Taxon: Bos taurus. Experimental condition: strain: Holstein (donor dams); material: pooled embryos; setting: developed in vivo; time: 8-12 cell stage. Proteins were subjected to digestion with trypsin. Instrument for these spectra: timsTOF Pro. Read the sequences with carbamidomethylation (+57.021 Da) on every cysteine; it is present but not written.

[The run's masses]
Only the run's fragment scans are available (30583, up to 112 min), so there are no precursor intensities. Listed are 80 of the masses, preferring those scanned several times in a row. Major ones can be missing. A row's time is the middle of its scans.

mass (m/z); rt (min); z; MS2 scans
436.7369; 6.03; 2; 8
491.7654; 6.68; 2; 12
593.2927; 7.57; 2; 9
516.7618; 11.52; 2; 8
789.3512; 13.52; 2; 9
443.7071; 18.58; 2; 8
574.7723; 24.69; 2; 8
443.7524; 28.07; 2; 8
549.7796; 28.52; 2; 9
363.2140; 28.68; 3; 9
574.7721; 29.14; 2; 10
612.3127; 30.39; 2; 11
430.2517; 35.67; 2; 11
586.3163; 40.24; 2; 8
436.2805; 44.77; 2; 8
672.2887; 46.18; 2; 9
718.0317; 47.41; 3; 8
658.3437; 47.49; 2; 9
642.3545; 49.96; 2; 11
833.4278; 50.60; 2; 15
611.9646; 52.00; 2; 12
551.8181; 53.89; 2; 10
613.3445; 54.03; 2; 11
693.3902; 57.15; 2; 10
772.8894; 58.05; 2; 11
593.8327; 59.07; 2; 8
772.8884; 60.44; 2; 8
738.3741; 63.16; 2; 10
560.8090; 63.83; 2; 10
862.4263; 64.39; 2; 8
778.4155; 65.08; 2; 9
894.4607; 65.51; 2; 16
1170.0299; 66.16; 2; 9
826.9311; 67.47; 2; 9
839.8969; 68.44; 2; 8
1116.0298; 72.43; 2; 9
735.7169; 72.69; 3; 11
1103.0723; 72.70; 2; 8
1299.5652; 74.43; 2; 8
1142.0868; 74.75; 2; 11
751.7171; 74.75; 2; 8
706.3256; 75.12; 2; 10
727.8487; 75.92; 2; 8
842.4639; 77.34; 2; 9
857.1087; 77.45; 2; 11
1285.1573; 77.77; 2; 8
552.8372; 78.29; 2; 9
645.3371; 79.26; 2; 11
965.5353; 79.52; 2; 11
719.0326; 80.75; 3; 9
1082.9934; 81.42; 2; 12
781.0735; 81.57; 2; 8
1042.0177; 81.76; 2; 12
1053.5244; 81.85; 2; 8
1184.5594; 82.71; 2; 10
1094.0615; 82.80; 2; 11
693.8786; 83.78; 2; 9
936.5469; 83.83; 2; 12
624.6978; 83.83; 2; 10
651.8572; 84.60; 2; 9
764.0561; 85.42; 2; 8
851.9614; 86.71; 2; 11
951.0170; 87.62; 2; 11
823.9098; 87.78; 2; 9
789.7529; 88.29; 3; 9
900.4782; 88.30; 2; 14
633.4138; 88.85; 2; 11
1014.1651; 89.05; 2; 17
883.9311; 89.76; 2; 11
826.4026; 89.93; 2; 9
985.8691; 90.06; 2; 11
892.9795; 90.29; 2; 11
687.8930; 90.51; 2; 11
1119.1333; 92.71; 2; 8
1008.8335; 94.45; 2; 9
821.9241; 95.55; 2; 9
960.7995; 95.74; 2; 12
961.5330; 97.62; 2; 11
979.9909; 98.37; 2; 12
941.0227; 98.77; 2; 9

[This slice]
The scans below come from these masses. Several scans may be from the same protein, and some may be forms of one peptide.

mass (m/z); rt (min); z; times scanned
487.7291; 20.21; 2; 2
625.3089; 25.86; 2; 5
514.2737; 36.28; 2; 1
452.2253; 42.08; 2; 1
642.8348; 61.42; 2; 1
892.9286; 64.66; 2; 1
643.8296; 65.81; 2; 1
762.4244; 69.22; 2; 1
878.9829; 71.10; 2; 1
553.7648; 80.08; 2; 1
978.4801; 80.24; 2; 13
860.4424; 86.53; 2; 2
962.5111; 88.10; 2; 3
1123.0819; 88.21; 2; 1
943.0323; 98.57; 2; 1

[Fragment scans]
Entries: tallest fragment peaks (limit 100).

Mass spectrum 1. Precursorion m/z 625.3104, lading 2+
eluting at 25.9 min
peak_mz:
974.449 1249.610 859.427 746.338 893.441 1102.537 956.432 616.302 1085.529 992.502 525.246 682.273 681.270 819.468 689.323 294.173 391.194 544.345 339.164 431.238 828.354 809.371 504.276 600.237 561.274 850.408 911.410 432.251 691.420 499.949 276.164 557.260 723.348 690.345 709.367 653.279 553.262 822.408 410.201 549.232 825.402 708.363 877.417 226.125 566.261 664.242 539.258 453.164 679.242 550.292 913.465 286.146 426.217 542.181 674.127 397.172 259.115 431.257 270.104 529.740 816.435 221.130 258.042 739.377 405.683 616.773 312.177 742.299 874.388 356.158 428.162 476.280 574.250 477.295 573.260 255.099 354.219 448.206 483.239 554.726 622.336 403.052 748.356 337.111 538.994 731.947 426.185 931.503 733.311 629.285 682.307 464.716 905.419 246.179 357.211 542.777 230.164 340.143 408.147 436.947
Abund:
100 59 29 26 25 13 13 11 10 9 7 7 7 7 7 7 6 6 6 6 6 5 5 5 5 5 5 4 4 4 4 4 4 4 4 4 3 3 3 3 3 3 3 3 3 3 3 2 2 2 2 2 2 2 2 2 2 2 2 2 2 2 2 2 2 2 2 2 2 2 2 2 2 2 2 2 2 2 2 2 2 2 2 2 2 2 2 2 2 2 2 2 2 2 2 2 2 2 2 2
Candidate sequences:
* FKDLGEEHFK | 99%
Source protein: Albumin (ALB, P02769)
Interpreted peaks:
y2: 294.173
y3: 431.238
y5: 689.323
y6: 746.338
y7: 859.427
y8: 974.449
y9: 1102.537
b2: 276.164
b3: 391.194
b4: 504.276
b6: 690.345
b7^2+: 410.201
b8: 956.432
y9-17: 1085.529
y9-18^2+: 542.777
a4: 476.280
p-18^2+: 616.302
p: 1249.610
KDL internal: 357.211
Likely co-fragmented peptide: EQVANSAFVER [z=2] - y4 550.292, b6 629.285, y6 708.363, y7 822.408, y8 893.441, y9 992.502

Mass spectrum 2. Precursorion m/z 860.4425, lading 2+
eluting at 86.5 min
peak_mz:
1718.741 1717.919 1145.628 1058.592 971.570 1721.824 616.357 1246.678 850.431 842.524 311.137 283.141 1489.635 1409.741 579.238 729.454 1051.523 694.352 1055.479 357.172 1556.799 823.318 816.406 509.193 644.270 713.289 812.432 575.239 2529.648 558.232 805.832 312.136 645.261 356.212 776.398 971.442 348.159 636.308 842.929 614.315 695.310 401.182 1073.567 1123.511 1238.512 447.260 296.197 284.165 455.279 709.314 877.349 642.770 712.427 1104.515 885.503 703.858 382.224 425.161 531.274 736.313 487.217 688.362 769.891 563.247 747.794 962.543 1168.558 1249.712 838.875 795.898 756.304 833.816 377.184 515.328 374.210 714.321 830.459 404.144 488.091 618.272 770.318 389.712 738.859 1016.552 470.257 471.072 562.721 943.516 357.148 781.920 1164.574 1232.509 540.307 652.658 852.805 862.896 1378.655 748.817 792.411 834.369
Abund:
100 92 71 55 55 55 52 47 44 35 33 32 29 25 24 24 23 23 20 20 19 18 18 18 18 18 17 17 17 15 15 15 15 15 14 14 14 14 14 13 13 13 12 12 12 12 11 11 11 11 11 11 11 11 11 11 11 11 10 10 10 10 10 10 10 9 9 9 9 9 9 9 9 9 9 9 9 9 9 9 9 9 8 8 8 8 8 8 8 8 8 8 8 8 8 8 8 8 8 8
Candidate sequences:
* YFYTSSEILGLIGEK | 99%
Source protein: Spectrin beta chain (SPTB, F1MKE9)
Interpreted peaks:
y6: 616.357
y7: 729.454
y8: 842.524
y9: 971.570
y10: 1058.592
y11: 1145.628
y12: 1246.678
y13: 1409.741
y14: 1556.799
b2: 311.137
b4: 575.239
b9: 1104.515
y7-17: 712.427
y14-18^2+: 769.891
b5-18: 644.270
a2: 283.141
EIL internal: 356.212

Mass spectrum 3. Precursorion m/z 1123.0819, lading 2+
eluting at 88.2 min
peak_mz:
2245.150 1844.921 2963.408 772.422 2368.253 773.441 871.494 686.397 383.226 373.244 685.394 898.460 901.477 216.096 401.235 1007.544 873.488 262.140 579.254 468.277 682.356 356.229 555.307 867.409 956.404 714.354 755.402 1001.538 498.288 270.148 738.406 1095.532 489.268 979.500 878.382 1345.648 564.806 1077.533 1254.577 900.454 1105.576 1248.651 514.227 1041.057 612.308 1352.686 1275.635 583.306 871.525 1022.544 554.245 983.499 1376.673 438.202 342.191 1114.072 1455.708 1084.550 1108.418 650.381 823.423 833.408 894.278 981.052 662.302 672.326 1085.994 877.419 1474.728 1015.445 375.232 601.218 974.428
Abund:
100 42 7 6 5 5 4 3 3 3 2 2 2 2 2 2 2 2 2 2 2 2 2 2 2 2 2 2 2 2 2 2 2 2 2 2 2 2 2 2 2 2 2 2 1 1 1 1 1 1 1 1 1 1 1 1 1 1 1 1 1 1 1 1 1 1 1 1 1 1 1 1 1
Candidate sequences:
* LSSIPGLDDVTFEVSPVNVTR | 99%
Source protein: WASH complex subunit 3 (WASHC3, Q05B58)
Interpreted peaks:
y3: 375.232
y4: 489.268
y6: 685.394
y7: 772.422
y8: 871.494
y11: 1248.651
y17: 1844.921
y18^2+: 979.500
b4: 401.235
b5: 498.288
b6: 555.307
y7-17: 755.402
y9-17: 983.499
b4-18: 383.226
b7-18: 650.381
b14-18: 1455.708
a4: 373.244
p-18^2+: 1114.072
p: 2245.150

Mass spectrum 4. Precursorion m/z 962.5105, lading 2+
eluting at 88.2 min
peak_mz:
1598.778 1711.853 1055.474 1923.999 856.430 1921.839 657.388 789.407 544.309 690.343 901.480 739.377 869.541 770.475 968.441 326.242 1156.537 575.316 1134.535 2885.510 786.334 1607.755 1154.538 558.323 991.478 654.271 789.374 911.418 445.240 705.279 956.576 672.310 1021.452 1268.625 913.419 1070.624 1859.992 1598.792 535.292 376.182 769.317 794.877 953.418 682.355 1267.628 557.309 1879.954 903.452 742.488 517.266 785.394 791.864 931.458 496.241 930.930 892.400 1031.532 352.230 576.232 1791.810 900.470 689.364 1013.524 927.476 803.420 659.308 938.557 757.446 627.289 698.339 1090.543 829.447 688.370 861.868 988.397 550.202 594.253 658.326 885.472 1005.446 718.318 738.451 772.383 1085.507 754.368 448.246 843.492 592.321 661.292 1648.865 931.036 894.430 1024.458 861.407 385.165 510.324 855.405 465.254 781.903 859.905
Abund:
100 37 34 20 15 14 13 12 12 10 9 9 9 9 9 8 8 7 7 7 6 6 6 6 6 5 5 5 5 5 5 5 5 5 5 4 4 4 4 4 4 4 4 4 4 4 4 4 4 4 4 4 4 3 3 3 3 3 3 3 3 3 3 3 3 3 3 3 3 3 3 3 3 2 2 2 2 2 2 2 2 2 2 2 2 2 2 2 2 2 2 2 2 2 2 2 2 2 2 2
Candidate sequences:
* VILPSFLVSGGDGFQM[Oxidation]IK | 99%
Source protein: 5'-nucleotidase (NT5E, Q05927)
Interpreted peaks:
y4: 535.292
y5: 682.355
y6: 739.377
y8: 911.418
y9: 968.441
y10: 1055.474
y11: 1154.538
y12: 1267.628
y15: 1598.792
y16: 1711.853
y16^2+: 856.430
b3: 326.242
b5: 510.324
b6: 657.388
b7: 770.475
b8: 869.541
b9: 956.576
b11: 1070.624
y10-64: 991.478
y11-64: 1090.543
b9-18: 938.557
p: 1923.999
LPSF internal: 445.240
PSFLV internal: 544.309
y12 13C: 1268.625

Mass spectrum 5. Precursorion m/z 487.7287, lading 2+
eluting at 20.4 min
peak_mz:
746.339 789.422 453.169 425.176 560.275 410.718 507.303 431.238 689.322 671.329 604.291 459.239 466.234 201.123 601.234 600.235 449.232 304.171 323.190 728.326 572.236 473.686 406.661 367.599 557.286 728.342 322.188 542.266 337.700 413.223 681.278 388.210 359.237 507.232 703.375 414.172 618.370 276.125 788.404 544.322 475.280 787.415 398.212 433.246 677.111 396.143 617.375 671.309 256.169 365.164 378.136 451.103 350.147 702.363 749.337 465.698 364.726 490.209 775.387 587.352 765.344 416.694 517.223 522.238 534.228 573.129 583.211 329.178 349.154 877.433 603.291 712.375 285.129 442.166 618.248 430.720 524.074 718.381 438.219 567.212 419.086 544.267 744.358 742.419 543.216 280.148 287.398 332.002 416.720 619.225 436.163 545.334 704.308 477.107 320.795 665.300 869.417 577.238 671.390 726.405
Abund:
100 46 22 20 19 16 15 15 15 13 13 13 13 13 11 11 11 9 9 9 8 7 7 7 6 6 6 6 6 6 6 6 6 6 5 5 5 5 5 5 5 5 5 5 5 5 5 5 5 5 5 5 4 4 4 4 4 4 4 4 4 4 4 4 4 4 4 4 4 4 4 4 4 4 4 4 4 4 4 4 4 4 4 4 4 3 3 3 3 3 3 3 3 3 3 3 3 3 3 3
Relative to scan 1, the neutral mass is about 275.16 Da lighter. Recurring here: scan 1's y3, y5 and y6. Moved by the same mass: that scan's b8 to 681.278 (b6 here).
Candidate sequences:
* DLGEEHFK | 99%
Source protein: Albumin (ALB, P02769)
Interpreted peaks:
y3: 431.238
y4: 560.275
y5: 689.322
y6: 746.339
b6: 681.278
y3-18: 413.223
y4-18: 542.266
y5-18: 671.309
y6-18: 728.342
y6-17^2+: 365.164
a2: 201.123
EHF internal: 414.172
GEEH internal: 453.169
EEHF internal: 543.216

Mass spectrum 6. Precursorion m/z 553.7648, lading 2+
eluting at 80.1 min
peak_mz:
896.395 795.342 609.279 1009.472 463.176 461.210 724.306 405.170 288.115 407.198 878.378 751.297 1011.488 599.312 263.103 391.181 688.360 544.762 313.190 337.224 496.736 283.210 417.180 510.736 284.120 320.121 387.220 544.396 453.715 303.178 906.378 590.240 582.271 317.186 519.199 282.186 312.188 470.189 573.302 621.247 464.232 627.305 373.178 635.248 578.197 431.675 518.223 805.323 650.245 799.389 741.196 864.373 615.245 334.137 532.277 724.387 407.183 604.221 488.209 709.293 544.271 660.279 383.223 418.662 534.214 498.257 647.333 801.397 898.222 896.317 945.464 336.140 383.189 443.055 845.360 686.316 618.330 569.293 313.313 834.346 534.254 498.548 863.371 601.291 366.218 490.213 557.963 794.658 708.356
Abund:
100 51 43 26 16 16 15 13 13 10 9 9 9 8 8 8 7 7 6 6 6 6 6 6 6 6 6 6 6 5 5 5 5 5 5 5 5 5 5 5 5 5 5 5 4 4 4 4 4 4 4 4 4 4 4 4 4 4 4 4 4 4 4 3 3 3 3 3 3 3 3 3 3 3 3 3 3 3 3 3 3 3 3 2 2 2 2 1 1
Candidate sequences:
* PLTADFAEDK | 99%
Source protein: Albumin (ALB, P02769)
Interpreted peaks:
y3: 391.181
y5: 609.279
y6: 724.306
y7: 795.342
y8: 896.395
y9: 1009.472
b3: 312.188
b4: 383.223
b5: 498.257
y8-18: 878.378
y9-17^2+: 496.736
b6-18: 627.305
p-18^2+: 544.762
TAD internal: 288.115
ADF internal: 334.137
ADFA internal: 405.170
DFAE internal: 463.176

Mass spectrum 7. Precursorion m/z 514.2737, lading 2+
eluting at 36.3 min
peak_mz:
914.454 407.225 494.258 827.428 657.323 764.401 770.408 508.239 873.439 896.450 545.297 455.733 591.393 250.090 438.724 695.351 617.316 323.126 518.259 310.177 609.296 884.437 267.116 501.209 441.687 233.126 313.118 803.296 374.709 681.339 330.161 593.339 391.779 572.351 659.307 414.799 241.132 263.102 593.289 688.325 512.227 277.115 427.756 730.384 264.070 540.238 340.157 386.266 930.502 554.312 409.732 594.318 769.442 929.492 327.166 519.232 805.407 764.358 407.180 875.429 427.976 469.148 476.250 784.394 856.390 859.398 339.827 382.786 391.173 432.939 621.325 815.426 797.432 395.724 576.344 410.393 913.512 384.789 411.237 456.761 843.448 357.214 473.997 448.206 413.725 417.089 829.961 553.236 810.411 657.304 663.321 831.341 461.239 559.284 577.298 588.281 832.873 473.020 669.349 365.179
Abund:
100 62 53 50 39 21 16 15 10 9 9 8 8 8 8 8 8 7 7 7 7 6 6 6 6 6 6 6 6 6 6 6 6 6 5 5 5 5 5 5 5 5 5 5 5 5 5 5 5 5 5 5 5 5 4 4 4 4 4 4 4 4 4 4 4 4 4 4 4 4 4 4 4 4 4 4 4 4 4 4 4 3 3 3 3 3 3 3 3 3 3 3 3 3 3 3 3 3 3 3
Candidate sequences:
* ISGLYSPYK | 99%
Source protein: 5'-nucleotidase (NT5E, Q05927)
Interpreted peaks:
y2: 310.177
y3: 407.225
y4: 494.258
y5: 657.323
y6: 770.408
y7: 827.428
y8: 914.454
b6: 621.325
y4-18: 476.250
y7-17: 810.411
y8-18: 896.450
LYSP internal: 461.239

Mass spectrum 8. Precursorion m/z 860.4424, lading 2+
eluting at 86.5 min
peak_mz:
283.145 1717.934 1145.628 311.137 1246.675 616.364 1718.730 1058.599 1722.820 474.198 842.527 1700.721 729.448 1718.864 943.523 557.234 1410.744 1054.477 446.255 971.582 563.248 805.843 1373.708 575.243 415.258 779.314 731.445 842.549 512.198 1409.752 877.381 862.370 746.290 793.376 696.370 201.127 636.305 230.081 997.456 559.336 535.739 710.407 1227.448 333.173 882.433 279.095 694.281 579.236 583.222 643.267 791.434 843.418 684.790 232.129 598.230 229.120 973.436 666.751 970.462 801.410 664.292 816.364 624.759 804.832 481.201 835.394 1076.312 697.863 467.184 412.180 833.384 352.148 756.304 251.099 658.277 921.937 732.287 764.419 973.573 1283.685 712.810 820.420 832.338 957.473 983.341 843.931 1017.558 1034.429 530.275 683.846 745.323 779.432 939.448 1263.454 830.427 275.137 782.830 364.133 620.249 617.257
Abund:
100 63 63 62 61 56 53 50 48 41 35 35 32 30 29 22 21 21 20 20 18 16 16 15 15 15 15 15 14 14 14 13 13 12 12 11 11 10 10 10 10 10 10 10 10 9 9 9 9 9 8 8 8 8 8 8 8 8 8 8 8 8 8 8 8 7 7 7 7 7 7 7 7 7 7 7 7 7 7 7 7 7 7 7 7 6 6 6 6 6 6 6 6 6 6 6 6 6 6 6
Same precursor as scan 2 and at about the same time. The peaks in common include scan 2's y6, y7, y8, y9, y10, y11, y12 and y13.
Candidate sequences:
* YFYTSSEILGLIGEK | 99%
Source protein: Spectrin beta chain (SPTB, F1MKE9)
Interpreted peaks:
y3: 333.173
y4: 446.255
y5: 559.336
y6: 616.364
y7: 729.448
y8: 842.527
y9: 971.582
y10: 1058.599
y11: 1145.628
y12: 1246.675
y13: 1409.752
b2: 311.137
b3: 474.198
b4: 575.243
y13-18^2+: 696.370
b4-18: 557.234
b8-18: 973.436
a2: 283.145
YTS internal: 352.148
FYT internal: 412.180
y13 13C: 1410.744

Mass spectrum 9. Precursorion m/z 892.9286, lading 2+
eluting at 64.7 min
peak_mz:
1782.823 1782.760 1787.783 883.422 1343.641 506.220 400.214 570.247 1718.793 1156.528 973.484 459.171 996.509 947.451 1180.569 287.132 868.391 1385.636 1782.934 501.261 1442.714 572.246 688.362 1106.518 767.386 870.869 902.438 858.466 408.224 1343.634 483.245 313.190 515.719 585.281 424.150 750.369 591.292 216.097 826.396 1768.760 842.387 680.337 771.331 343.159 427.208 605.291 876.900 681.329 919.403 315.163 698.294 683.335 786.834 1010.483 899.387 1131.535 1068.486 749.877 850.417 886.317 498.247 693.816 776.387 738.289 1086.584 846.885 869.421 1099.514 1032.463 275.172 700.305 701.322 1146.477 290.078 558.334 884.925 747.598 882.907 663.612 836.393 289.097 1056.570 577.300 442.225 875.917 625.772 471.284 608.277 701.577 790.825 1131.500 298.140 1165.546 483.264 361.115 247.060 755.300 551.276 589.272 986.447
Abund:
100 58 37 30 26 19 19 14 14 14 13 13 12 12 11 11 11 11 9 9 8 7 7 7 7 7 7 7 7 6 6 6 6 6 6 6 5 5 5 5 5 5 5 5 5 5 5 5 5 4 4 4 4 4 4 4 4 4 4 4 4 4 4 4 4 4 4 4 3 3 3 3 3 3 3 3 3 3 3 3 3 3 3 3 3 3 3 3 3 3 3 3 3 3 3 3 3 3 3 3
Candidate sequences:
* SQALTQCLGFQEFQK | 99%
Source protein: Spectrin beta chain (SPTB, F1MKE9)
Interpreted peaks:
y2: 275.172
y4: 551.276
y6: 826.396
y7: 883.422
y7^2+: 442.225
y8: 996.509
y9: 1156.528
y11: 1385.636
y12^2+: 749.877
b2: 216.097
b3: 287.132
b4: 400.214
b5: 501.261
b8: 902.438
b10: 1106.518
y9-17^2+: 570.247
y13-18^2+: 776.387
b5-18: 483.264
b7-18: 771.331

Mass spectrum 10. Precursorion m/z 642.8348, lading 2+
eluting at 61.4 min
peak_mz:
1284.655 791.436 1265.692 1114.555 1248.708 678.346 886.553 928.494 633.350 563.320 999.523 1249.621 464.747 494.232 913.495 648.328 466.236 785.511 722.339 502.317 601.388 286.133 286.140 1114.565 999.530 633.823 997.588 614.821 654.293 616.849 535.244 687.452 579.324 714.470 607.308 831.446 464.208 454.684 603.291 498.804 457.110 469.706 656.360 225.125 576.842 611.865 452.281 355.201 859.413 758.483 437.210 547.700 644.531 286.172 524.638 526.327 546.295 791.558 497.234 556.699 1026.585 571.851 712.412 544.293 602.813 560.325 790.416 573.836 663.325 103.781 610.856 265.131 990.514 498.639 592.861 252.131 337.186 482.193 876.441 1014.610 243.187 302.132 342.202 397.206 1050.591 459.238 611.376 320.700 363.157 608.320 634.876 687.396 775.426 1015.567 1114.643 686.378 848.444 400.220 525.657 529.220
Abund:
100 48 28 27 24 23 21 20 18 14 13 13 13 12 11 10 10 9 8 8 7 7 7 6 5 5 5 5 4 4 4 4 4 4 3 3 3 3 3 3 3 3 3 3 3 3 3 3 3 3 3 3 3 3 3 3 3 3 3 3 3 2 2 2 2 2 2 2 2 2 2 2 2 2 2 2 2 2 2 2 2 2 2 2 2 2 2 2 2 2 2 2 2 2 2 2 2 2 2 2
Candidate sequences:
* GLDAHLDQIFR | 99%
Source protein: Spectrin beta chain (SPTB, F1MKE9)
Interpreted peaks:
y4: 563.320
y5: 678.346
y6: 791.436
y7: 928.494
y7^2+: 464.747
y8: 999.530
y9: 1114.565
b3: 286.140
b5: 494.232
b6: 607.308
b7: 722.339
y4-17: 546.295
a5: 466.236
a6: 579.324
p-18^2+: 633.823
p: 1284.655
LDAH internal: 437.210

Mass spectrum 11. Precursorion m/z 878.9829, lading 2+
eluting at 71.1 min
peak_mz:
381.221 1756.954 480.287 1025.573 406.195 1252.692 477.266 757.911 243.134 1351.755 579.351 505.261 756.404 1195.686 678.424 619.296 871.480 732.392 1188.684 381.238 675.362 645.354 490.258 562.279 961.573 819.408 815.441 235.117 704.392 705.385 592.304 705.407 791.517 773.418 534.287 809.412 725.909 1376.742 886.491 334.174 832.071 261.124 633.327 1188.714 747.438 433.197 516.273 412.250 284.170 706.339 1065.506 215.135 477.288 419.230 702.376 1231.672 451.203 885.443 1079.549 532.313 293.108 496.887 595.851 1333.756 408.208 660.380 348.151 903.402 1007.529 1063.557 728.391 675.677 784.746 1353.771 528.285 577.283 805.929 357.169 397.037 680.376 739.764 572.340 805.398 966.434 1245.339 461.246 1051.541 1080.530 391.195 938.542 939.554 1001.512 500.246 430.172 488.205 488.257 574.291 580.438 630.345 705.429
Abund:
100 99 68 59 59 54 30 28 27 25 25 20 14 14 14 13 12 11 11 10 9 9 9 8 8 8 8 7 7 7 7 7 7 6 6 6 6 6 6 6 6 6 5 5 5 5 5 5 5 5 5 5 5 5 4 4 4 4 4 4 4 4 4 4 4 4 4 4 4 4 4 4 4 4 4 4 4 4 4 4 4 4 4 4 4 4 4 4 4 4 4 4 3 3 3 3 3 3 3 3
Candidate sequences:
* LEYVGGISM[Oxidation]LVVVPHK | 99%
Source protein: Serpin family D member 1 (SERPIND1, F6R4P6)
Interpreted peaks:
y2: 284.170
y3: 381.221
y4: 480.287
y5: 579.351
y6: 678.424
y7: 791.517
y8: 938.542
y9: 1025.573
y11: 1195.686
y12: 1252.692
y13: 1351.755
y14^2+: 757.911
b2: 243.134
b3: 406.195
b4: 505.261
b5: 562.279
b6: 619.296
b7: 732.392
b8: 819.408
b9: 966.434
b10: 1079.549
b13: 1376.742
b15^2+: 805.929
y9-64: 961.573
y13-18: 1333.756
a2: 215.135
a4: 477.266
a5: 534.287
a7: 704.392
a10: 1051.541
p: 1756.954
PH internal: 235.117
M[Oxidation]L internal: 261.124
y8 13C: 939.554

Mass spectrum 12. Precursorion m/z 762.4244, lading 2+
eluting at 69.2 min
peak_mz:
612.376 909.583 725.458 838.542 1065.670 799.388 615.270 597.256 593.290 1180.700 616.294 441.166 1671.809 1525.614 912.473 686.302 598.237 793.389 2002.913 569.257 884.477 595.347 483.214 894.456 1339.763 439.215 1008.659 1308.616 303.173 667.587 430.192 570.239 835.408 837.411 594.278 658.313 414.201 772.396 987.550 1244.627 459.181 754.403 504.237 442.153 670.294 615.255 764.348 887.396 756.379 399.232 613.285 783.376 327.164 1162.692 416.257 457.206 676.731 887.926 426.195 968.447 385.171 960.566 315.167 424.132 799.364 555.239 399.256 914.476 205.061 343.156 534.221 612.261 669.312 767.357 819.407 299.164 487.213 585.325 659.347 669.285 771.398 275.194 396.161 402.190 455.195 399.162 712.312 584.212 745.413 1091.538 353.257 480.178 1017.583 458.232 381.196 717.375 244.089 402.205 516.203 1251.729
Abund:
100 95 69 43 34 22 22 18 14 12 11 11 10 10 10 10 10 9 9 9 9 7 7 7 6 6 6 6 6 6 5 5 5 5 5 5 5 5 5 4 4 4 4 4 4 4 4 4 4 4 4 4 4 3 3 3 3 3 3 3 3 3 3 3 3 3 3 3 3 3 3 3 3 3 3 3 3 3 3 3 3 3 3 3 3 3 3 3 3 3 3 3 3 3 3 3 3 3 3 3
Candidate sequences:
* GQSADGVAIIPVLQR | 99%
Source protein: Nudix hydrolase 5 (NUDT5, A0AAA9TPZ1)
Interpreted peaks:
y2: 303.173
y3: 416.257
y5: 612.376
y6: 725.458
y7: 838.542
y8: 909.583
y9: 1008.659
y10: 1065.670
y11: 1180.700
y12: 1251.729
b5: 459.181
b6: 516.203
b7: 615.270
b8: 686.302
b9: 799.388
b10: 912.473
y3-17: 399.232
y5-17: 595.347
y11-18: 1162.692
b5-18: 441.166
b5-17: 442.153
b7-18: 597.256
b7-17: 598.237
b8-17: 669.285
b10-18: 894.456
a8: 658.313
a9: 771.398
a10: 884.477
ADG internal: 244.089
ADGV internal: 343.156

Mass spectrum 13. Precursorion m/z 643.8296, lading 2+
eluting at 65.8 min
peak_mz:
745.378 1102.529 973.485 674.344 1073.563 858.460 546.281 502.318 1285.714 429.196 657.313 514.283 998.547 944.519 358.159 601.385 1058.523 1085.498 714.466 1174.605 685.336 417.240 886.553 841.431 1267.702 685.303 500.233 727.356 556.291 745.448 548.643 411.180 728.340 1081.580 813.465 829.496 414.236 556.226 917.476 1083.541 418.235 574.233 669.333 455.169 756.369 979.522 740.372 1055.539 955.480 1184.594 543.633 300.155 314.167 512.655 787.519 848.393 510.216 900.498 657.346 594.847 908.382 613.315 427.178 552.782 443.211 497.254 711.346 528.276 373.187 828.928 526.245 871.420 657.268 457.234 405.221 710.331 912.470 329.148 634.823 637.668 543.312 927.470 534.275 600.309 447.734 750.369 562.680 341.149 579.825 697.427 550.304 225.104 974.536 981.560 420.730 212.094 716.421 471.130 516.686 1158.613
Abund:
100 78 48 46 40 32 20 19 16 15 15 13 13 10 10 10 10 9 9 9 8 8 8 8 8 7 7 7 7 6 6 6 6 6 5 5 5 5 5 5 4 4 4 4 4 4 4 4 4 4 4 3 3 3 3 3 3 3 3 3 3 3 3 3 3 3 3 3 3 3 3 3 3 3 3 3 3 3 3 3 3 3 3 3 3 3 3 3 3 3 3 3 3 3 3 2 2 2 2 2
Candidate sequences:
* ALEDLAQELER | 99%
Source protein: Spectrin beta chain (SPTB, F1MKE9)
Interpreted peaks:
y3: 417.240
y4: 546.281
y5: 674.344
y6: 745.378
y6^2+: 373.187
y7: 858.460
y8: 973.485
y9: 1102.529
b3: 314.167
b4: 429.196
b6: 613.315
y4-18: 528.276
y5-17: 657.313
y6-18: 727.356
y6-17: 728.340
y7-17: 841.431
y7-18^2+: 420.730
y8-18: 955.480
y9-17: 1085.498
b4-18: 411.180
p-18^2+: 634.823
DLA internal: 300.155
LED internal: 358.159
QELE internal: 500.233

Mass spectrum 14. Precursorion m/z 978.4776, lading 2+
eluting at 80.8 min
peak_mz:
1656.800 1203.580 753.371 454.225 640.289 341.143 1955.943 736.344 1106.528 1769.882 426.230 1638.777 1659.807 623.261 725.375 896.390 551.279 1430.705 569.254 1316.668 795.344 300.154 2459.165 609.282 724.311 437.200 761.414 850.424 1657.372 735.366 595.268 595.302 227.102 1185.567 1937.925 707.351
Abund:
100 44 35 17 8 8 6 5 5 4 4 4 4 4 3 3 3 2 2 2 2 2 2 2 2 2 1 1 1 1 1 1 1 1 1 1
Relative to scan 6, the neutral mass is about 849.43 Da heavier. Shared peaks include that scan's y5, y6, y7 and y8.
Candidate sequences:
* DAIPENLPPLTADFAEDK | 99%
Source protein: Albumin (ALB, P02769)
Interpreted peaks:
y5: 609.282
y6: 724.311
y7: 795.344
y8: 896.390
y10: 1106.528
y11: 1203.580
y12: 1316.668
y13: 1430.705
y15: 1656.800
y16: 1769.882
b3: 300.154
b6: 640.289
b7: 753.371
b8: 850.424
y11-18: 1185.567
y15-18: 1638.777
b6-17: 623.261
b7-18: 735.366
b7-17: 736.344
a7: 725.375
p: 1955.943
PE internal: 227.102
PEN internal: 341.143
IPEN internal: 454.225
PENLP internal: 551.279
PPLTAD internal: 595.302

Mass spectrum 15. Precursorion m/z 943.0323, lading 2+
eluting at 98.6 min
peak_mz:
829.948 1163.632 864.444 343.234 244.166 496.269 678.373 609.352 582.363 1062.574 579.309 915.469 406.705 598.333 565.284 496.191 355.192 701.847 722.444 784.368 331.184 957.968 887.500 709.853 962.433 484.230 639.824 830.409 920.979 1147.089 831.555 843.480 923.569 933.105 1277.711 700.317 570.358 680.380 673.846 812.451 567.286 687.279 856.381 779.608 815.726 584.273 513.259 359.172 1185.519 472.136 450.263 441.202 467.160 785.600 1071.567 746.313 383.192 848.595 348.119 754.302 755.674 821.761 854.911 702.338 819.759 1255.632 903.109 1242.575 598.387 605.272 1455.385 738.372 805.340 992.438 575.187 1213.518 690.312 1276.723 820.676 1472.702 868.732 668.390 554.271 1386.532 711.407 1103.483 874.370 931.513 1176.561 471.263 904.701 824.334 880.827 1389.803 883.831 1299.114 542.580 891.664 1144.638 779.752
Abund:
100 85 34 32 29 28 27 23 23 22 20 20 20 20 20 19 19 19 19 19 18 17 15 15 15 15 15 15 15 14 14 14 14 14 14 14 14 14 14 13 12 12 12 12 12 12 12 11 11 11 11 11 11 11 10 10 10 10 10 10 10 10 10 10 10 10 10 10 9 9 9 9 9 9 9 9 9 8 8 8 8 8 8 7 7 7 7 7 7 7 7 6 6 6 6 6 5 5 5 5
Candidate sequences:
* LLPGDLITVVDAVTFSPK | 99%
Source protein: NBAS subunit of NRZ tethering complex (NBAS, A0A3Q1MF39)
Interpreted peaks:
y2: 244.166
y5: 579.309
y6: 678.373
y8: 864.444
y10: 1062.574
y11: 1163.632
y12: 1276.723
y13: 1389.803
y16^2+: 829.948
b5: 496.269
b6: 609.352
b7: 722.444
LPGD internal: 383.192

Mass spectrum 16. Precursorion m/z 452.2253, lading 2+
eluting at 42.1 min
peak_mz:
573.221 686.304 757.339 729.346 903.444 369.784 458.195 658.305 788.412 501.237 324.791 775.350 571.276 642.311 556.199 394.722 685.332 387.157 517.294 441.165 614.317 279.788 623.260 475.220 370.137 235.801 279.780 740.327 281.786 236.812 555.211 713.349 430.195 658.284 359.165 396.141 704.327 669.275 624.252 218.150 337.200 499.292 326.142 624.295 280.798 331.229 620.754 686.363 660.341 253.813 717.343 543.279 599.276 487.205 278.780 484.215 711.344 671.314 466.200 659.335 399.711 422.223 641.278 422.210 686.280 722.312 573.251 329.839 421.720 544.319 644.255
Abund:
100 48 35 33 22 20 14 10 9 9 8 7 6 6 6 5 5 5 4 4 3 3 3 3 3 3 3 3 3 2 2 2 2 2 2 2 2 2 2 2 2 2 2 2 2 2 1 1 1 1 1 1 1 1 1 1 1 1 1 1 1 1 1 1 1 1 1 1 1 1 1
Candidate sequences:
* DDRADLAK | 99%
Source protein: Albumin (ALB, P02769)
Interpreted peaks:
y2: 218.150
y3: 331.229
y5: 517.294
y6^2+: 337.200
y7: 788.412
b3: 387.157
b4: 458.195
b5: 573.221
b6: 686.304
b7: 757.339
b3-17: 370.137
b4-17: 441.165
b5-18: 555.211
b5-17: 556.199
b6-17: 669.275
a3: 359.165
a6: 658.305
a7: 729.346
p: 903.444

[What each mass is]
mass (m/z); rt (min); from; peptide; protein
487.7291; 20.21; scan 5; DLGEEHFK; ALB
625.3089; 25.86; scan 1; FKDLGEEHFK; ALB
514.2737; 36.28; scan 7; ISGLYSPYK; NT5E
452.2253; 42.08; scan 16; DDRADLAK; ALB
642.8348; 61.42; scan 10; GLDAHLDQIFR; SPTB
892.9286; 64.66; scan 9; SQALTQCLGFQEFQK; SPTB
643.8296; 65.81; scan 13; ALEDLAQELER; SPTB
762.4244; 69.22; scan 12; GQSADGVAIIPVLQR; NUDT5
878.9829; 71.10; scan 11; LEYVGGISM[Oxidation]LVVVPHK; SERPIND1
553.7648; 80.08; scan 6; PLTADFAEDK; ALB
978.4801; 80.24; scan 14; DAIPENLPPLTADFAEDK; ALB
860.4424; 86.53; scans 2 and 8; YFYTSSEILGLIGEK; SPTB
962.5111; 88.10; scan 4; VILPSFLVSGGDGFQM[Oxidation]IK; NT5E
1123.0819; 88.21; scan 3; LSSIPGLDDVTFEVSPVNVTR; WASHC3
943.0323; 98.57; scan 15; LLPGDLITVVDAVTFSPK; NBAS

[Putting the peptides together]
- Scans 1, 5, 6, 14 and 16: 5 peptides of Albumin (ALB, P02769). These scans cover residues 35-44, 278-285 and 319-336 of its 607 residues.
- Scans 2, 8, 9, 10 and 13: 4 peptides of Spectrin beta chain (SPTB, F1MKE9). These scans cover residues 480-490, 688-698, 1161-1175 and 1802-1816 of its 2331 residues.
- Scans 4 and 7: 2 peptides of 5'-nucleotidase (NT5E, Q05927). These scans cover residues 154-162 and 495-512 of its 574 residues.